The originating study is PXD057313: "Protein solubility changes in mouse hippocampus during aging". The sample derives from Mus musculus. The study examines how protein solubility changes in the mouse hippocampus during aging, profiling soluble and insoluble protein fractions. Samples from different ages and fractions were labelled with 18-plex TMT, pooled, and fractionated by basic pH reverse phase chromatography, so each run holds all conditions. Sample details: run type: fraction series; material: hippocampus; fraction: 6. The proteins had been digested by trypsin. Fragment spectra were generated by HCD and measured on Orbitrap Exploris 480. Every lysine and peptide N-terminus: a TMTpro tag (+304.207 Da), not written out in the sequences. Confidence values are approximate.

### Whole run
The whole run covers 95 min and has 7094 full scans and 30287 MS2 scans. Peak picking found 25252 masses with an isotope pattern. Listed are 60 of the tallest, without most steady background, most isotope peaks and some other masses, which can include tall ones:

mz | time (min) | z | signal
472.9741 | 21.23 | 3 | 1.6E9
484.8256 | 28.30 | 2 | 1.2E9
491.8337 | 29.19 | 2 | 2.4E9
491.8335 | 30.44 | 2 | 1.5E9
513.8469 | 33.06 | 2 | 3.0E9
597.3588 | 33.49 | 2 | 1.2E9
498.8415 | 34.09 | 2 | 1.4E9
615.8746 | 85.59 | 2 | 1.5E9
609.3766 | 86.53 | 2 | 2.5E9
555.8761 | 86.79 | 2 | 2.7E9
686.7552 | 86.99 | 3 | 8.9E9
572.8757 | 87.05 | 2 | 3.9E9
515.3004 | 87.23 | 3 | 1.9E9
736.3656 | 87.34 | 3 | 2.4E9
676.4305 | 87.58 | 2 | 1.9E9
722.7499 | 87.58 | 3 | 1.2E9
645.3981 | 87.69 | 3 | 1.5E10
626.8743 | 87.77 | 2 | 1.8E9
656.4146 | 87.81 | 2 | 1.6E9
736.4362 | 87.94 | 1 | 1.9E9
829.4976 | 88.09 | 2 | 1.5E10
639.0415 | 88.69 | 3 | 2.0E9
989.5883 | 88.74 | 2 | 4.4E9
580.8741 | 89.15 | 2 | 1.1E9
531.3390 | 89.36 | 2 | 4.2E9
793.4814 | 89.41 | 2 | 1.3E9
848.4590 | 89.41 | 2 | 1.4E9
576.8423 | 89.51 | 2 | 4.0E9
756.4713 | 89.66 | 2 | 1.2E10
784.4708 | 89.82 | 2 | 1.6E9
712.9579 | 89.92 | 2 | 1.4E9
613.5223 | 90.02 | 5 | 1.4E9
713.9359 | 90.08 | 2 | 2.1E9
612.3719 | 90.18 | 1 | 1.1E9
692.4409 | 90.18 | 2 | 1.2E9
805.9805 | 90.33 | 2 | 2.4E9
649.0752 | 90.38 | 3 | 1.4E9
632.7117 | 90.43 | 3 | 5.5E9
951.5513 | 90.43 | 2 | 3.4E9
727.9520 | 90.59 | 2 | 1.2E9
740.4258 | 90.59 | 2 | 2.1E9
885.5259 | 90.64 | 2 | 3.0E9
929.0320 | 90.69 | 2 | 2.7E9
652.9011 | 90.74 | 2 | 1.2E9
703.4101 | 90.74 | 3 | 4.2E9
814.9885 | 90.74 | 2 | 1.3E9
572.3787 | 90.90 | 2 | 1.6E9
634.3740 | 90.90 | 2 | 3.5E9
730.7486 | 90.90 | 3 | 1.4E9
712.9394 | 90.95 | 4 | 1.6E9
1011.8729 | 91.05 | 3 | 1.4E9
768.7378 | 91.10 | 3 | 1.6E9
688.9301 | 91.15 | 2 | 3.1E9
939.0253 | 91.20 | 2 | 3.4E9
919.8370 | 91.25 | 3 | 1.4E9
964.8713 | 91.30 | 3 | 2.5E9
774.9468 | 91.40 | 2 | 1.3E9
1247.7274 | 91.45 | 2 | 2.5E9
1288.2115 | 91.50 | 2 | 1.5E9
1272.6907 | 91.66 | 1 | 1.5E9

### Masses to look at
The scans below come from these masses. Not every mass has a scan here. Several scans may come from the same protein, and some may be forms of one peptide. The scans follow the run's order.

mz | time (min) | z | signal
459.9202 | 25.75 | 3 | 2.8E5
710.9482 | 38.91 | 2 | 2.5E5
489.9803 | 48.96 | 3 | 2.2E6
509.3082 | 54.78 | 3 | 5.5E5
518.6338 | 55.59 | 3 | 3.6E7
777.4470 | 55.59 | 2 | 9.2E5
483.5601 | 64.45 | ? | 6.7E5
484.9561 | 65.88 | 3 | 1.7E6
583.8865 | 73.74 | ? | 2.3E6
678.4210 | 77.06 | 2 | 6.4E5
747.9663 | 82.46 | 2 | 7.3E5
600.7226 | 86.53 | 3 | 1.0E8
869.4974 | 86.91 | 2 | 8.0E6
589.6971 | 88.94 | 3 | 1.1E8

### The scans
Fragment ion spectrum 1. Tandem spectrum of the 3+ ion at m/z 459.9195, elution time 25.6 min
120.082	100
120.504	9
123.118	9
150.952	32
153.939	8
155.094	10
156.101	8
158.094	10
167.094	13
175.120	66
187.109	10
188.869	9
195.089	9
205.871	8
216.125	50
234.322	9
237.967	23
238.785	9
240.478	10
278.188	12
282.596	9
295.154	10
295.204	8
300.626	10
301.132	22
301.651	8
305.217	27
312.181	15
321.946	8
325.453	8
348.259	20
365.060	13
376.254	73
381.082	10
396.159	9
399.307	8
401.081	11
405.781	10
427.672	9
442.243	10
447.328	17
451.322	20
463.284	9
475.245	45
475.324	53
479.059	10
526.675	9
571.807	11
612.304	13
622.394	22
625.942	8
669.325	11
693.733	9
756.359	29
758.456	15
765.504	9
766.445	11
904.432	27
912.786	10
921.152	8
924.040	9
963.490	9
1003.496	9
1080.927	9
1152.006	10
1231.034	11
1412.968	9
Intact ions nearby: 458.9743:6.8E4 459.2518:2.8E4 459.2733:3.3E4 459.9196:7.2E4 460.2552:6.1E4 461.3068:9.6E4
What each peak is: 175.120 -> y1 +R; 312.181 -> y2 +H; 475.245 -> y3 +Y; 612.304 -> y4 +H; 669.325 -> y5 +G; 756.359 -> y6 +S; 376.254 -> b1 +A; 475.324 -> b2 +V; 622.394 -> b3 +F; 766.445 -> b5 +SG; 158.094 -> y1-NH3; 295.154 -> y2-NH3; 348.259 -> a1; 447.328 -> a2; 167.094 -> GH-CO internal; 195.089 -> GH internal; 301.132 -> HY internal; 120.082 -> imm. F; 305.217 -> intact tag
Best hit: AVFSGHYHR
Estimated confidence: 99%
Alternative assignments: -
Protein: Serine/threonine-protein phosphatase CPPED1 (Cpped1, Q8BFS6)

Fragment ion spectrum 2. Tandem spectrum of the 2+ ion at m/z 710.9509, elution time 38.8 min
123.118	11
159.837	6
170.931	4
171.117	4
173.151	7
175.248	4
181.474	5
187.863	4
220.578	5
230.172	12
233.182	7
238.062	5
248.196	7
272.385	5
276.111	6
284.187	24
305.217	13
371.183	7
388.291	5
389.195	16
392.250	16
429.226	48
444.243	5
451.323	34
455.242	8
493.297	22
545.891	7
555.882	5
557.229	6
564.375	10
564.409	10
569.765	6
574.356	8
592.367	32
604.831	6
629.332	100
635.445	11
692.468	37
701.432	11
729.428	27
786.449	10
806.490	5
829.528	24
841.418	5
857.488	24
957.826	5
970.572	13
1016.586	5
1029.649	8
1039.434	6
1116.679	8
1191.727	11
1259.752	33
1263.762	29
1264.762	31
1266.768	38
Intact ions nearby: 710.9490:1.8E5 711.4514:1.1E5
What each peak is: 451.323 -> y1 +K; 564.409 -> y2 +L; 635.445 -> y3 +A; 692.468 -> y4 +G; 829.528 -> y5 +H; 1029.649 -> y7 +TV; 392.250 -> b1 +S; 493.297 -> b2 +T; 592.367 -> b3 +V; 729.428 -> b4 +H; 786.449 -> b5 +G; 857.488 -> b6 +A; 970.572 -> b7 +L; 574.356 -> b3-H2O; 564.375 -> a3; 701.432 -> a4; 305.217 -> intact tag
Best hit: STVHGALK
Estimated confidence: 99%
Alternative assignments: -
Protein: Wolframin (Wfs1, P56695)

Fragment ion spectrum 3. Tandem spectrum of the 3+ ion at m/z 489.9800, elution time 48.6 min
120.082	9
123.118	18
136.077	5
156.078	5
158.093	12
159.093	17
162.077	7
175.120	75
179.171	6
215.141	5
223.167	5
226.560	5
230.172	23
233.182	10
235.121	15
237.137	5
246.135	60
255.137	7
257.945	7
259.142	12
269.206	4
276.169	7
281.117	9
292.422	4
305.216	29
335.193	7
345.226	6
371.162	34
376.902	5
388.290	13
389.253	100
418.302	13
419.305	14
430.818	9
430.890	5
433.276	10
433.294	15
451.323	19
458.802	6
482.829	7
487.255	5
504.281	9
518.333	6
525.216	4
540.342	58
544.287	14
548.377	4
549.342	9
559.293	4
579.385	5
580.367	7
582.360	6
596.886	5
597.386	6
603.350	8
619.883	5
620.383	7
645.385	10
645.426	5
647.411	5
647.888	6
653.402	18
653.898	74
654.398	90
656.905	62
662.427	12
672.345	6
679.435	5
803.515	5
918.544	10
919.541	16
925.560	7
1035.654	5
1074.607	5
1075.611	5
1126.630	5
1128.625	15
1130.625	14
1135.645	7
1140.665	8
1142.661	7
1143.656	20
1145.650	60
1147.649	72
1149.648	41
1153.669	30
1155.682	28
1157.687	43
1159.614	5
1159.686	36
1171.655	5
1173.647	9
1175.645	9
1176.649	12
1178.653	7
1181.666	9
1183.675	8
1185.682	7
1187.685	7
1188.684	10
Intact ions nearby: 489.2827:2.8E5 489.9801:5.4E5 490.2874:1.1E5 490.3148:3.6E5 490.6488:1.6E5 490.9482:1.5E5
What each peak is: 175.120 -> y1 +R; 276.169 -> y2 +T; 389.253 -> y3 +L; 504.281 -> y4 +D; 603.350 -> y5 +V; 1035.654 -> y6 +K; 518.333 -> y6^2; 433.276 -> b1 +Q; 433.294 -> b2^2 +K; 482.829 -> b3^2 +V; 540.342 -> b4^2 +D; 596.886 -> b5^2 +L; 647.411 -> b6^2 +T; 158.093 -> y1-NH3; 259.142 -> y2-NH3; 487.255 -> y4-NH3; 305.216 -> intact tag; 597.386 -> b5^2 isotope
Best hit: QKVDLTR
Estimated confidence: 99%
Alternative assignments: -
Protein: Kinesin-like protein KIF2A (Kif2a, P28740) (or a close relative)

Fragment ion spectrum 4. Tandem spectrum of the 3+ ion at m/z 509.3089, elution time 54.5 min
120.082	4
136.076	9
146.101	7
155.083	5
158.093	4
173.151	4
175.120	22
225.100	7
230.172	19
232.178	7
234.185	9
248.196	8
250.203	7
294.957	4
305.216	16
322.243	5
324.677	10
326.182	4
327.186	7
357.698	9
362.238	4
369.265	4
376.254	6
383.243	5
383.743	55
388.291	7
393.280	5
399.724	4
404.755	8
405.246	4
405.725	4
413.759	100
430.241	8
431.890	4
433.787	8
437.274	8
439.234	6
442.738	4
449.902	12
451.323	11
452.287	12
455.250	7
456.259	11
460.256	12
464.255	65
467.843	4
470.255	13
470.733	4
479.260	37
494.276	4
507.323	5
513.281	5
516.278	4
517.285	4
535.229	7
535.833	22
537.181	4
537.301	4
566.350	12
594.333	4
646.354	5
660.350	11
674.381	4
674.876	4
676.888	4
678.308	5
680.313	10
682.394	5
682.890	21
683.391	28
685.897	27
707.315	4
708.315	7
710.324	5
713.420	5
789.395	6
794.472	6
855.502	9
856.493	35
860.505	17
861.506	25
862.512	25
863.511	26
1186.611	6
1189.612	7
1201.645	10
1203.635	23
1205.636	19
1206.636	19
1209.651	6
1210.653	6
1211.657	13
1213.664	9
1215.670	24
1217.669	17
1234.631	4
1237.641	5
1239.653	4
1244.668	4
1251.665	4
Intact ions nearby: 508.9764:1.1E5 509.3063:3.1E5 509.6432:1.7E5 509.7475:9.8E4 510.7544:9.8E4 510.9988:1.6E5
What each peak is: 175.120 -> y1 +R; 456.259 -> y4 +PPS; 513.281 -> y5 +G; 660.350 -> y6 +F; 789.395 -> y7 +E; 369.265 -> b1^2 +K; 433.787 -> b2^2 +E; 507.323 -> b3^2 +F; 535.833 -> b4^2 +G; 158.093 -> y1-NH3; 439.234 -> y4-NH3; 120.082 -> imm. F; 305.216 -> intact tag
Best hit: KEFGPPSR
Estimated confidence: 90%
Alternative assignments: -
Protein: Kinesin-like protein KIF2A (Kif2a, P28740)

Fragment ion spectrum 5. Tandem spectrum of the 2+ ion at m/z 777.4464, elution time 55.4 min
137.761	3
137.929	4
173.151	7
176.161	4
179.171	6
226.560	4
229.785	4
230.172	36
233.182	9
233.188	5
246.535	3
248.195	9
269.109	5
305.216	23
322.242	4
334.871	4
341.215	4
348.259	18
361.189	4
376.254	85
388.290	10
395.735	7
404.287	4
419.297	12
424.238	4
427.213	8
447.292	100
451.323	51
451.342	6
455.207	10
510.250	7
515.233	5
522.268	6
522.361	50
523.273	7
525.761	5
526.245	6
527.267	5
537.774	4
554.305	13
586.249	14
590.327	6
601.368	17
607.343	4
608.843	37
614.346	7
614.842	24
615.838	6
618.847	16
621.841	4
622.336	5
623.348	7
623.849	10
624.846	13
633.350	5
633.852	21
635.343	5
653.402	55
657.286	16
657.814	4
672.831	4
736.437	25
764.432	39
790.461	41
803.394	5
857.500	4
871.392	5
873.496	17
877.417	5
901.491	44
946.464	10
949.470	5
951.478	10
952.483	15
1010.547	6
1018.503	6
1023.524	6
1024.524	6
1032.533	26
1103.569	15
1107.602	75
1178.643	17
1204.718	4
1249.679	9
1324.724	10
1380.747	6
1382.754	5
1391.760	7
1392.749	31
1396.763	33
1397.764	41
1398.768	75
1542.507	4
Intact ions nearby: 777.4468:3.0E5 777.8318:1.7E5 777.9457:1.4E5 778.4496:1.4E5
What each peak is: 451.323 -> y1 +K; 522.361 -> y2 +A; 653.402 -> y3 +M; 790.461 -> y4 +H; 395.735 -> y4^2; 1010.547 -> y6 +GY; 1107.602 -> y7 +P; 554.305 -> y7^2; 1178.643 -> y8 +A; 376.254 -> b1 +A; 447.292 -> b2 +A; 601.368 -> b4 +PG; 764.432 -> b5 +Y; 901.491 -> b6 +H; 1032.533 -> b7 +M; 1103.569 -> b8 +A; 348.259 -> a1; 419.297 -> a2; 736.437 -> a5; 873.496 -> a6; 269.109 -> HM internal; 455.207 -> PGYH internal; 586.249 -> PGYHM internal; 657.286 -> PGYHMA internal; 305.216 -> intact tag
Best hit: AAPGYHMAK
Estimated confidence: 99%
Alternative assignments: -
Protein: Glycogen phosphorylase, muscle form (Pygm, Q9WUB3) (or a close relative)

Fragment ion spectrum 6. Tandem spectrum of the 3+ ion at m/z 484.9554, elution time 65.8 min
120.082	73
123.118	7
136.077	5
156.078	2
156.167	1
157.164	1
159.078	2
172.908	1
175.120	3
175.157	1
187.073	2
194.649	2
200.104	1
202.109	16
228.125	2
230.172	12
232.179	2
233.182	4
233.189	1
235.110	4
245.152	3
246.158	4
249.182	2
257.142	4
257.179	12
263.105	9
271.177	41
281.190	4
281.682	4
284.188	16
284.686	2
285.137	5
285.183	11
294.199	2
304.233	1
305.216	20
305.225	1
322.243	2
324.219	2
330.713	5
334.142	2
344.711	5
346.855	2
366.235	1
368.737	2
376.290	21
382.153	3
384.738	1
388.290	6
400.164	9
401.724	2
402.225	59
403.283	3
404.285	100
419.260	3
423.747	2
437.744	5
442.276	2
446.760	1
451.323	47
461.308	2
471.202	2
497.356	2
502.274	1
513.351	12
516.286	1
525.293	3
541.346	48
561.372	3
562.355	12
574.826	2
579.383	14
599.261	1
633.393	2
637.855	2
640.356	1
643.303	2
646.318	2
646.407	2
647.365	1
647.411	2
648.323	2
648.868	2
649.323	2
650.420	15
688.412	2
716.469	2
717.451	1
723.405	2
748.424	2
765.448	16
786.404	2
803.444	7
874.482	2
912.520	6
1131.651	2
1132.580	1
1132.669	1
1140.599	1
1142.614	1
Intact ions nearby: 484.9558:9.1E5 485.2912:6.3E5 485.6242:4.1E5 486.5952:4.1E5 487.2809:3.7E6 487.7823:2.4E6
What each peak is: 451.323 -> y1 +K; 579.383 -> y2 +Q; 650.420 -> y3 +A; 765.448 -> y4 +D; 912.520 -> y5 +F; 525.293 -> y6^2 +H; 404.285 -> b1 +V; 541.346 -> b2 +H; 271.177 -> b2^2; 688.412 -> b3 +F; 344.711 -> b3^2; 803.444 -> b4 +D; 402.225 -> b4^2; 874.482 -> b5 +A; 437.744 -> b5^2; 561.372 -> y2-H2O; 562.355 -> y2-NH3; 281.682 -> y2-NH3^2; 633.393 -> y3-NH3; 748.424 -> y4-NH3; 516.286 -> y6-H2O^2; 376.290 -> a1; 513.351 -> a2; 159.078 -> DA-CO internal; 187.073 -> DA internal; 200.104 -> AQ internal; 235.110 -> FD-CO internal; 257.142 -> HF-CO internal; 263.105 -> FD internal; 285.137 -> HF internal; 334.142 -> FDA internal; 400.164 -> HFD internal; 471.202 -> HFDA internal; 120.082 -> imm. F; 305.216 -> intact tag
Best hit: VHFDAQK
Estimated confidence: 99%
Alternative assignments: -
Protein: DnaJ homolog subfamily C member 28 (Dnajc28, Q8VCE1)

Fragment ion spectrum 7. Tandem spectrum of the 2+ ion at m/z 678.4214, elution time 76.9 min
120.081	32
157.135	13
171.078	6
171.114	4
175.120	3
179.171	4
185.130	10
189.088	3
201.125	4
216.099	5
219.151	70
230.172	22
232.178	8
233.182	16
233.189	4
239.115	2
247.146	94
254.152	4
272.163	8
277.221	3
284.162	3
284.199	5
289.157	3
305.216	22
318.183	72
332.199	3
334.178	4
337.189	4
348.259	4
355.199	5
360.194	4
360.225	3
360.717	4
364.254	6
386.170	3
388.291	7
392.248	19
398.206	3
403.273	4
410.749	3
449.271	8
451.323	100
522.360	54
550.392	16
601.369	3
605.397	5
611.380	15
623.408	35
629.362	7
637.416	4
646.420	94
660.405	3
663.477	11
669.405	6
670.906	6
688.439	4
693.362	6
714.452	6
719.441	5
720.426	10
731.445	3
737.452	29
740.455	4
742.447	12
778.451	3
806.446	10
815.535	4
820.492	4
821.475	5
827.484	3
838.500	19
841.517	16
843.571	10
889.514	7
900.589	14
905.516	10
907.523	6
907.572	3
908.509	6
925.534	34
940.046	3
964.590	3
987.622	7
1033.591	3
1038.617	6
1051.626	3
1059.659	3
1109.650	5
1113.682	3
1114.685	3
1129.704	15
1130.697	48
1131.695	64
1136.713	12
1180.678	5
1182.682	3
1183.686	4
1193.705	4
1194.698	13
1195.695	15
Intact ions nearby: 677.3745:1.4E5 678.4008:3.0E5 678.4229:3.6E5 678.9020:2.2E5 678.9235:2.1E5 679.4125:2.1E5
What each peak is: 451.323 -> y1 +K; 550.392 -> y2 +V; 663.477 -> y3 +L; 907.572 -> y5 +PM(+15.99); 964.590 -> y6 +G; 392.248 -> b1 +S; 449.271 -> b2 +G; 693.362 -> b4 +PM(+15.99); 806.446 -> b5 +L; 905.516 -> b6 +V; 843.571 -> y5-CH4SO; 900.589 -> y6-CH4SO; 629.362 -> b4-CH4SO; 742.447 -> b5-CH4SO; 841.517 -> b6-CH4SO; 364.254 -> a1; 778.451 -> a5; 646.420 -> precursor-CH4SO^2; 305.216 -> intact tag
Best hit: SGPM(+15.99)LVK
Estimated confidence: 95%
Alternative assignments: -
Protein: Myocardin-related transcription factor B (Mrtfb, P59759)

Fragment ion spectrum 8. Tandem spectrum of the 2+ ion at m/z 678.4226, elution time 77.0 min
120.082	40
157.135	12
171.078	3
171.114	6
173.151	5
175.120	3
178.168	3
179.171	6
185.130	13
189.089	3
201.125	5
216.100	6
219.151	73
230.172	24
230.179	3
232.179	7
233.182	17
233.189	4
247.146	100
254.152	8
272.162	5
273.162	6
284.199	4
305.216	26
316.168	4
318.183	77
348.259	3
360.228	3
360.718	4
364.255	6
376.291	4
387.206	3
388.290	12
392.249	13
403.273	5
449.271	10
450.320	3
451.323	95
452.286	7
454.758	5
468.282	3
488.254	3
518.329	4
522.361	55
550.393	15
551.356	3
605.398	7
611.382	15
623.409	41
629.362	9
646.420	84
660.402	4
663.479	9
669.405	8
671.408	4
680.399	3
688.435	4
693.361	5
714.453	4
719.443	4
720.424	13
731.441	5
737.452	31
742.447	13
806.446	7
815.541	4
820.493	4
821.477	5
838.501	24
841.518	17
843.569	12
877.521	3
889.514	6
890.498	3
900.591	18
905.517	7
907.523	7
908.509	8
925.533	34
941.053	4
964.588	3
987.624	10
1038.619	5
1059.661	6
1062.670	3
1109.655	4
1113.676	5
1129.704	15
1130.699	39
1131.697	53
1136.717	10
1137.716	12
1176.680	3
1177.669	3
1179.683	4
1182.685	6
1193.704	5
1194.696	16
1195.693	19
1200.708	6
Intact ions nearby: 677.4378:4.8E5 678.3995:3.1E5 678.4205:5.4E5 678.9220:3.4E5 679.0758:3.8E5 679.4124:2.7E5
The same precursor as scan 7 and at about the same time. Shared peaks include that scan's b2, b4, b5, b6, y1, y2, y3 and y6.
What each peak is: 451.323 -> y1 +K; 550.393 -> y2 +V; 663.479 -> y3 +L; 964.588 -> y6 +GPM(+15.99); 392.249 -> b1 +S; 449.271 -> b2 +G; 693.361 -> b4 +PM(+15.99); 806.446 -> b5 +L; 905.517 -> b6 +V; 843.569 -> y5-CH4SO; 900.591 -> y6-CH4SO; 629.362 -> b4-CH4SO; 742.447 -> b5-CH4SO; 841.518 -> b6-CH4SO; 364.255 -> a1; 518.329 -> a3; 877.521 -> a6; 646.420 -> precursor-CH4SO^2; 305.216 -> intact tag
Best hit: SGPM(+15.99)LVK
Estimated confidence: 90%
Alternative assignments: -
Protein: Myocardin-related transcription factor B (Mrtfb, P59759)

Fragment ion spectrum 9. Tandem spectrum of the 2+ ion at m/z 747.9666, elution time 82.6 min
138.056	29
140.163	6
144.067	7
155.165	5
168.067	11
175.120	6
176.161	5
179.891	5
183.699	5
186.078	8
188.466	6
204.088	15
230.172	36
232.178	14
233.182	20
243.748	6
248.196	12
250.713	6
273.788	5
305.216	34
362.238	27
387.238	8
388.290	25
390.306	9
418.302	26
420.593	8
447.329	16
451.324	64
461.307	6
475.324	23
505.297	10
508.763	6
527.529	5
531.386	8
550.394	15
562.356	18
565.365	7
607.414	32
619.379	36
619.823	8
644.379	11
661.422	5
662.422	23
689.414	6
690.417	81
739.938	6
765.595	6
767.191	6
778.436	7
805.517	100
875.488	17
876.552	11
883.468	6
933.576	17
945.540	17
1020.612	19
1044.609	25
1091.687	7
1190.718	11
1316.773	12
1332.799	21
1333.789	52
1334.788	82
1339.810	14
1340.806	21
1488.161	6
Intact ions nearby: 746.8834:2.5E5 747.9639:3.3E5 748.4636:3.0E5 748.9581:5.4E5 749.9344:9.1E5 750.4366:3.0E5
What each peak is: 451.324 -> y1 +K; 550.394 -> y2 +V; 607.414 -> y3 +G; 805.517 -> y5 +PT; 876.552 -> y6 +A; 933.576 -> y7 +G; 1020.612 -> y8 +S; 362.238 -> b1 +G; 475.324 -> b2 +I; 562.356 -> b3 +S; 619.379 -> b4 +G; 690.417 -> b5 +A; 945.540 -> b8 +PTG; 1044.609 -> b9 +V; 447.329 -> a2; 662.422 -> a5; 305.216 -> intact tag
Best hit: GISGAPTGVK
Estimated confidence: 99%
Alternative assignments: -
Protein: DNA excision repair protein ERCC-6 (Ercc6, F8VPZ5)

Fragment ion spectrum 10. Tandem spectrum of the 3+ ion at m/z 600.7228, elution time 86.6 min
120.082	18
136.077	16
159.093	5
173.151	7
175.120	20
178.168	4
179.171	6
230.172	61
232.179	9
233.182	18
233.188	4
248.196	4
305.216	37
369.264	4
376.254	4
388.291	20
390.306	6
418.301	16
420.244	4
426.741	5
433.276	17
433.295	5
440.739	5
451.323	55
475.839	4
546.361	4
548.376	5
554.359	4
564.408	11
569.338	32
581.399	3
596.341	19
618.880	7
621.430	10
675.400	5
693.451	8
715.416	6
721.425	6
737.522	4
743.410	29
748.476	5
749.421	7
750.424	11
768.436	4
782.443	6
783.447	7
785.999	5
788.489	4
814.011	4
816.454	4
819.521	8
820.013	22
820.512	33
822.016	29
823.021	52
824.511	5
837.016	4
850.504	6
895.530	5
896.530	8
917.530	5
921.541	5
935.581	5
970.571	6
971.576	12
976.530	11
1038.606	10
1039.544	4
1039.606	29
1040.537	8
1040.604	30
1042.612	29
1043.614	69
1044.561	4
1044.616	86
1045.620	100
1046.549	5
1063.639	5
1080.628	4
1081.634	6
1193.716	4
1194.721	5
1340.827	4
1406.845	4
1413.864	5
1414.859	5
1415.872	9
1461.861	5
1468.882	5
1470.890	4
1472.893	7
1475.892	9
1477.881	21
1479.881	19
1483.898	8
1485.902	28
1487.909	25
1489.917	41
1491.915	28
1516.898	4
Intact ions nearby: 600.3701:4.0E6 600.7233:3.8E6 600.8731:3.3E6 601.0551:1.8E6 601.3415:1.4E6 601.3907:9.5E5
What each peak is: 451.323 -> y1 +K; 564.408 -> y2 +L; 693.451 -> y3 +E; 935.581 -> y5 +IE; 1063.639 -> y6 +Q; 737.522 -> b1 +K; 369.264 -> b1^2; 433.295 -> b2^2 +Q; 554.359 -> b4^2 +IE; 618.880 -> b5^2 +E; 1045.620 -> y6-H2O; 305.216 -> intact tag
Best hit: KQIEELK
Estimated confidence: 60%
Alternative assignments: KQLEEIK (15%); QKLEELK (15%)
Protein: Myocardin-related transcription factor B (Mrtfb, P59759) (or a close relative), if the peptide is right

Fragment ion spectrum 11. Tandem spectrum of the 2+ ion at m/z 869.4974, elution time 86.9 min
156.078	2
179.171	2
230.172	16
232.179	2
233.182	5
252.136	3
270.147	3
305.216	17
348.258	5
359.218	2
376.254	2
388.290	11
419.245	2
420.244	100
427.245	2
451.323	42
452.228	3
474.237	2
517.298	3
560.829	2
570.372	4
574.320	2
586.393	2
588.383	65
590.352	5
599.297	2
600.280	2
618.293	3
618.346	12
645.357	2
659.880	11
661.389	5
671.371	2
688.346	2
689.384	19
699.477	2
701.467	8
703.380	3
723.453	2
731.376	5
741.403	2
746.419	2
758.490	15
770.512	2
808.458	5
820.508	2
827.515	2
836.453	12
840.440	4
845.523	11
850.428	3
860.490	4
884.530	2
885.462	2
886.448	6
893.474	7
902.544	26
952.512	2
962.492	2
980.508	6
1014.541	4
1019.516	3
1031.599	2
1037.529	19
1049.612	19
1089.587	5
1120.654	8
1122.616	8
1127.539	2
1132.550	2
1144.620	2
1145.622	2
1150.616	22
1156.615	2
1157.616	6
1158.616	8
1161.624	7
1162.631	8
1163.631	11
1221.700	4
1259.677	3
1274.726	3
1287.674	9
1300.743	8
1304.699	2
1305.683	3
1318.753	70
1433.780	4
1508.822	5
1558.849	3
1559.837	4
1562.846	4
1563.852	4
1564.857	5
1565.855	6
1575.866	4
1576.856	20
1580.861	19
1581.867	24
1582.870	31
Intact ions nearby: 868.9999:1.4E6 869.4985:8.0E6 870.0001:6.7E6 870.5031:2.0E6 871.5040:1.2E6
What each peak is: 451.323 -> y1 +K; 588.383 -> y2 +H; 701.467 -> y3 +I; 758.490 -> y4 +G; 845.523 -> y5 +S; 902.544 -> y6 +G; 1049.612 -> y7 +F; 1120.654 -> y8 +A; 560.829 -> y8^2; 1221.700 -> y9 +T; 1318.753 -> y10 +P; 659.880 -> y10^2; 420.244 -> b1 +D; 517.298 -> b2 +P; 618.346 -> b3 +T; 689.384 -> b4 +A; 836.453 -> b5 +F; 893.474 -> b6 +G; 980.508 -> b7 +S; 1037.529 -> b8 +G; 1150.616 -> b9 +I; 1287.674 -> b10 +H; 570.372 -> y2-H2O; 827.515 -> y5-H2O; 884.530 -> y6-H2O; 1031.599 -> y7-H2O; 1300.743 -> y10-H2O; 671.371 -> b4-H2O; 962.492 -> b7-H2O; 1019.516 -> b8-H2O; 590.352 -> a3; 661.389 -> a4; 808.458 -> a5; 952.512 -> a7; 1122.616 -> a9; 1259.677 -> a10; 860.490 -> precursor-H2O^2; 252.136 -> PTA-H2O internal; 270.147 -> PTA internal; 474.237 -> PTAFG internal; 305.216 -> intact tag
Best hit: DPTAFGSGIHK
Estimated confidence: 99%
Alternative assignments: -
Protein: Hyaluronan and proteoglycan link protein 1 (Hapln1, Q9QUP5)

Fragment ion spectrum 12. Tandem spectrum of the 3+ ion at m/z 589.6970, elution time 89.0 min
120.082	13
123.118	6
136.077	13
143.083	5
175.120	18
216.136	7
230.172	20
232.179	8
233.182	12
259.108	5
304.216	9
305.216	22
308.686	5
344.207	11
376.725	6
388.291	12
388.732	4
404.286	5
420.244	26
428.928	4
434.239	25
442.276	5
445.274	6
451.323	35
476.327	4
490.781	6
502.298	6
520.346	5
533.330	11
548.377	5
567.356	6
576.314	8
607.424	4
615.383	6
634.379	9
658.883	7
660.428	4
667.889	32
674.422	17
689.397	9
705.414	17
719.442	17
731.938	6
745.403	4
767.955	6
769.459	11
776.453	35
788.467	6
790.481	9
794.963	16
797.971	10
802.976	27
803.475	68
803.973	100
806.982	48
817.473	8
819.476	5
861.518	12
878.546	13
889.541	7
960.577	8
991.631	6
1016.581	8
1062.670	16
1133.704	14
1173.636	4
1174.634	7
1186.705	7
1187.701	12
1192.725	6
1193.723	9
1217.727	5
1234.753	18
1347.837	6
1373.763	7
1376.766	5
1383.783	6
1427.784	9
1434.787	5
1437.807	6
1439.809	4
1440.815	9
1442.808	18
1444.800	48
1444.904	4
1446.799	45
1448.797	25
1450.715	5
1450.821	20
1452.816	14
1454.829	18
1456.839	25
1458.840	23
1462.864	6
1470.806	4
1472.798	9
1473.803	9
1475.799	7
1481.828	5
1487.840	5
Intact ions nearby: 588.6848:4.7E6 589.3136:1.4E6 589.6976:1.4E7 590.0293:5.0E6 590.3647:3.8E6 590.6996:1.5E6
What each peak is: 451.323 -> y1 +K; 607.424 -> y2 +R; 304.216 -> y2^2; 878.546 -> y5 +AAE; 991.631 -> y6 +L; 1062.670 -> y7 +A; 1133.704 -> y8 +A; 567.356 -> y8^2; 1234.753 -> y9 +T; 1347.837 -> y10 +I; 674.422 -> y10^2; 420.244 -> b1 +D; 533.330 -> b2 +I; 634.379 -> b3 +T; 705.414 -> b4 +A; 776.453 -> b5 +A; 889.541 -> b6 +L; 960.577 -> b7 +A; 658.883 -> b10^2 +AER; 719.442 -> y3-NH3; 790.481 -> y4-NH3; 861.518 -> y5-NH3; 1217.727 -> y9-NH3; 305.216 -> intact tag
Best hit: DITAALAAERK
Estimated confidence: 99%
Alternative assignments: -
Protein: Dynamin-1 (Dnm1, P39053)

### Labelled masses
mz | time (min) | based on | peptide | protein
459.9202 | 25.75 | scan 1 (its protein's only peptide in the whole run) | AVFSGHYHR | Cpped1 (rests on one peptide)
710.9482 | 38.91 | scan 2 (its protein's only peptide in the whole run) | STVHGALK | Wfs1 (rests on one peptide)
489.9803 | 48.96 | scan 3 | QKVDLTR | Kif2a (or a close relative)
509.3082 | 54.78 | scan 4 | KEFGPPSR | Kif2a
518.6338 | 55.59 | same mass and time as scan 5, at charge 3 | AAPGYHMAK | Pygm (or a close relative)
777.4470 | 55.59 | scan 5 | AAPGYHMAK | Pygm (or a close relative)
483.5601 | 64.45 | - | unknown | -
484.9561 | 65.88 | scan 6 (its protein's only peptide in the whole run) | VHFDAQK | Dnajc28 (rests on one peptide)
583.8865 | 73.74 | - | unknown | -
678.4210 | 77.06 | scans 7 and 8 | SGPM(+15.99)LVK | Mrtfb
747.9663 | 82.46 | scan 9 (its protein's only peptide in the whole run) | GISGAPTGVK | Ercc6 (rests on one peptide)
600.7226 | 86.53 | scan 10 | KQIEELK (uncertain) | Mrtfb (or a close relative), if the peptide is right
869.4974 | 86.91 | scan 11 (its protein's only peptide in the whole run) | DPTAFGSGIHK | Hapln1 (rests on one peptide)
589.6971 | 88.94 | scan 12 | DITAALAAERK | Dnm1

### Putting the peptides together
- Scans 3 and 4: 2 peptides of Kinesin-like protein KIF2A (Kif2a, P28740). These scans cover residues 146-153 and 260-266 of its 705 residues. 1 of the peptides could also come from a close relative.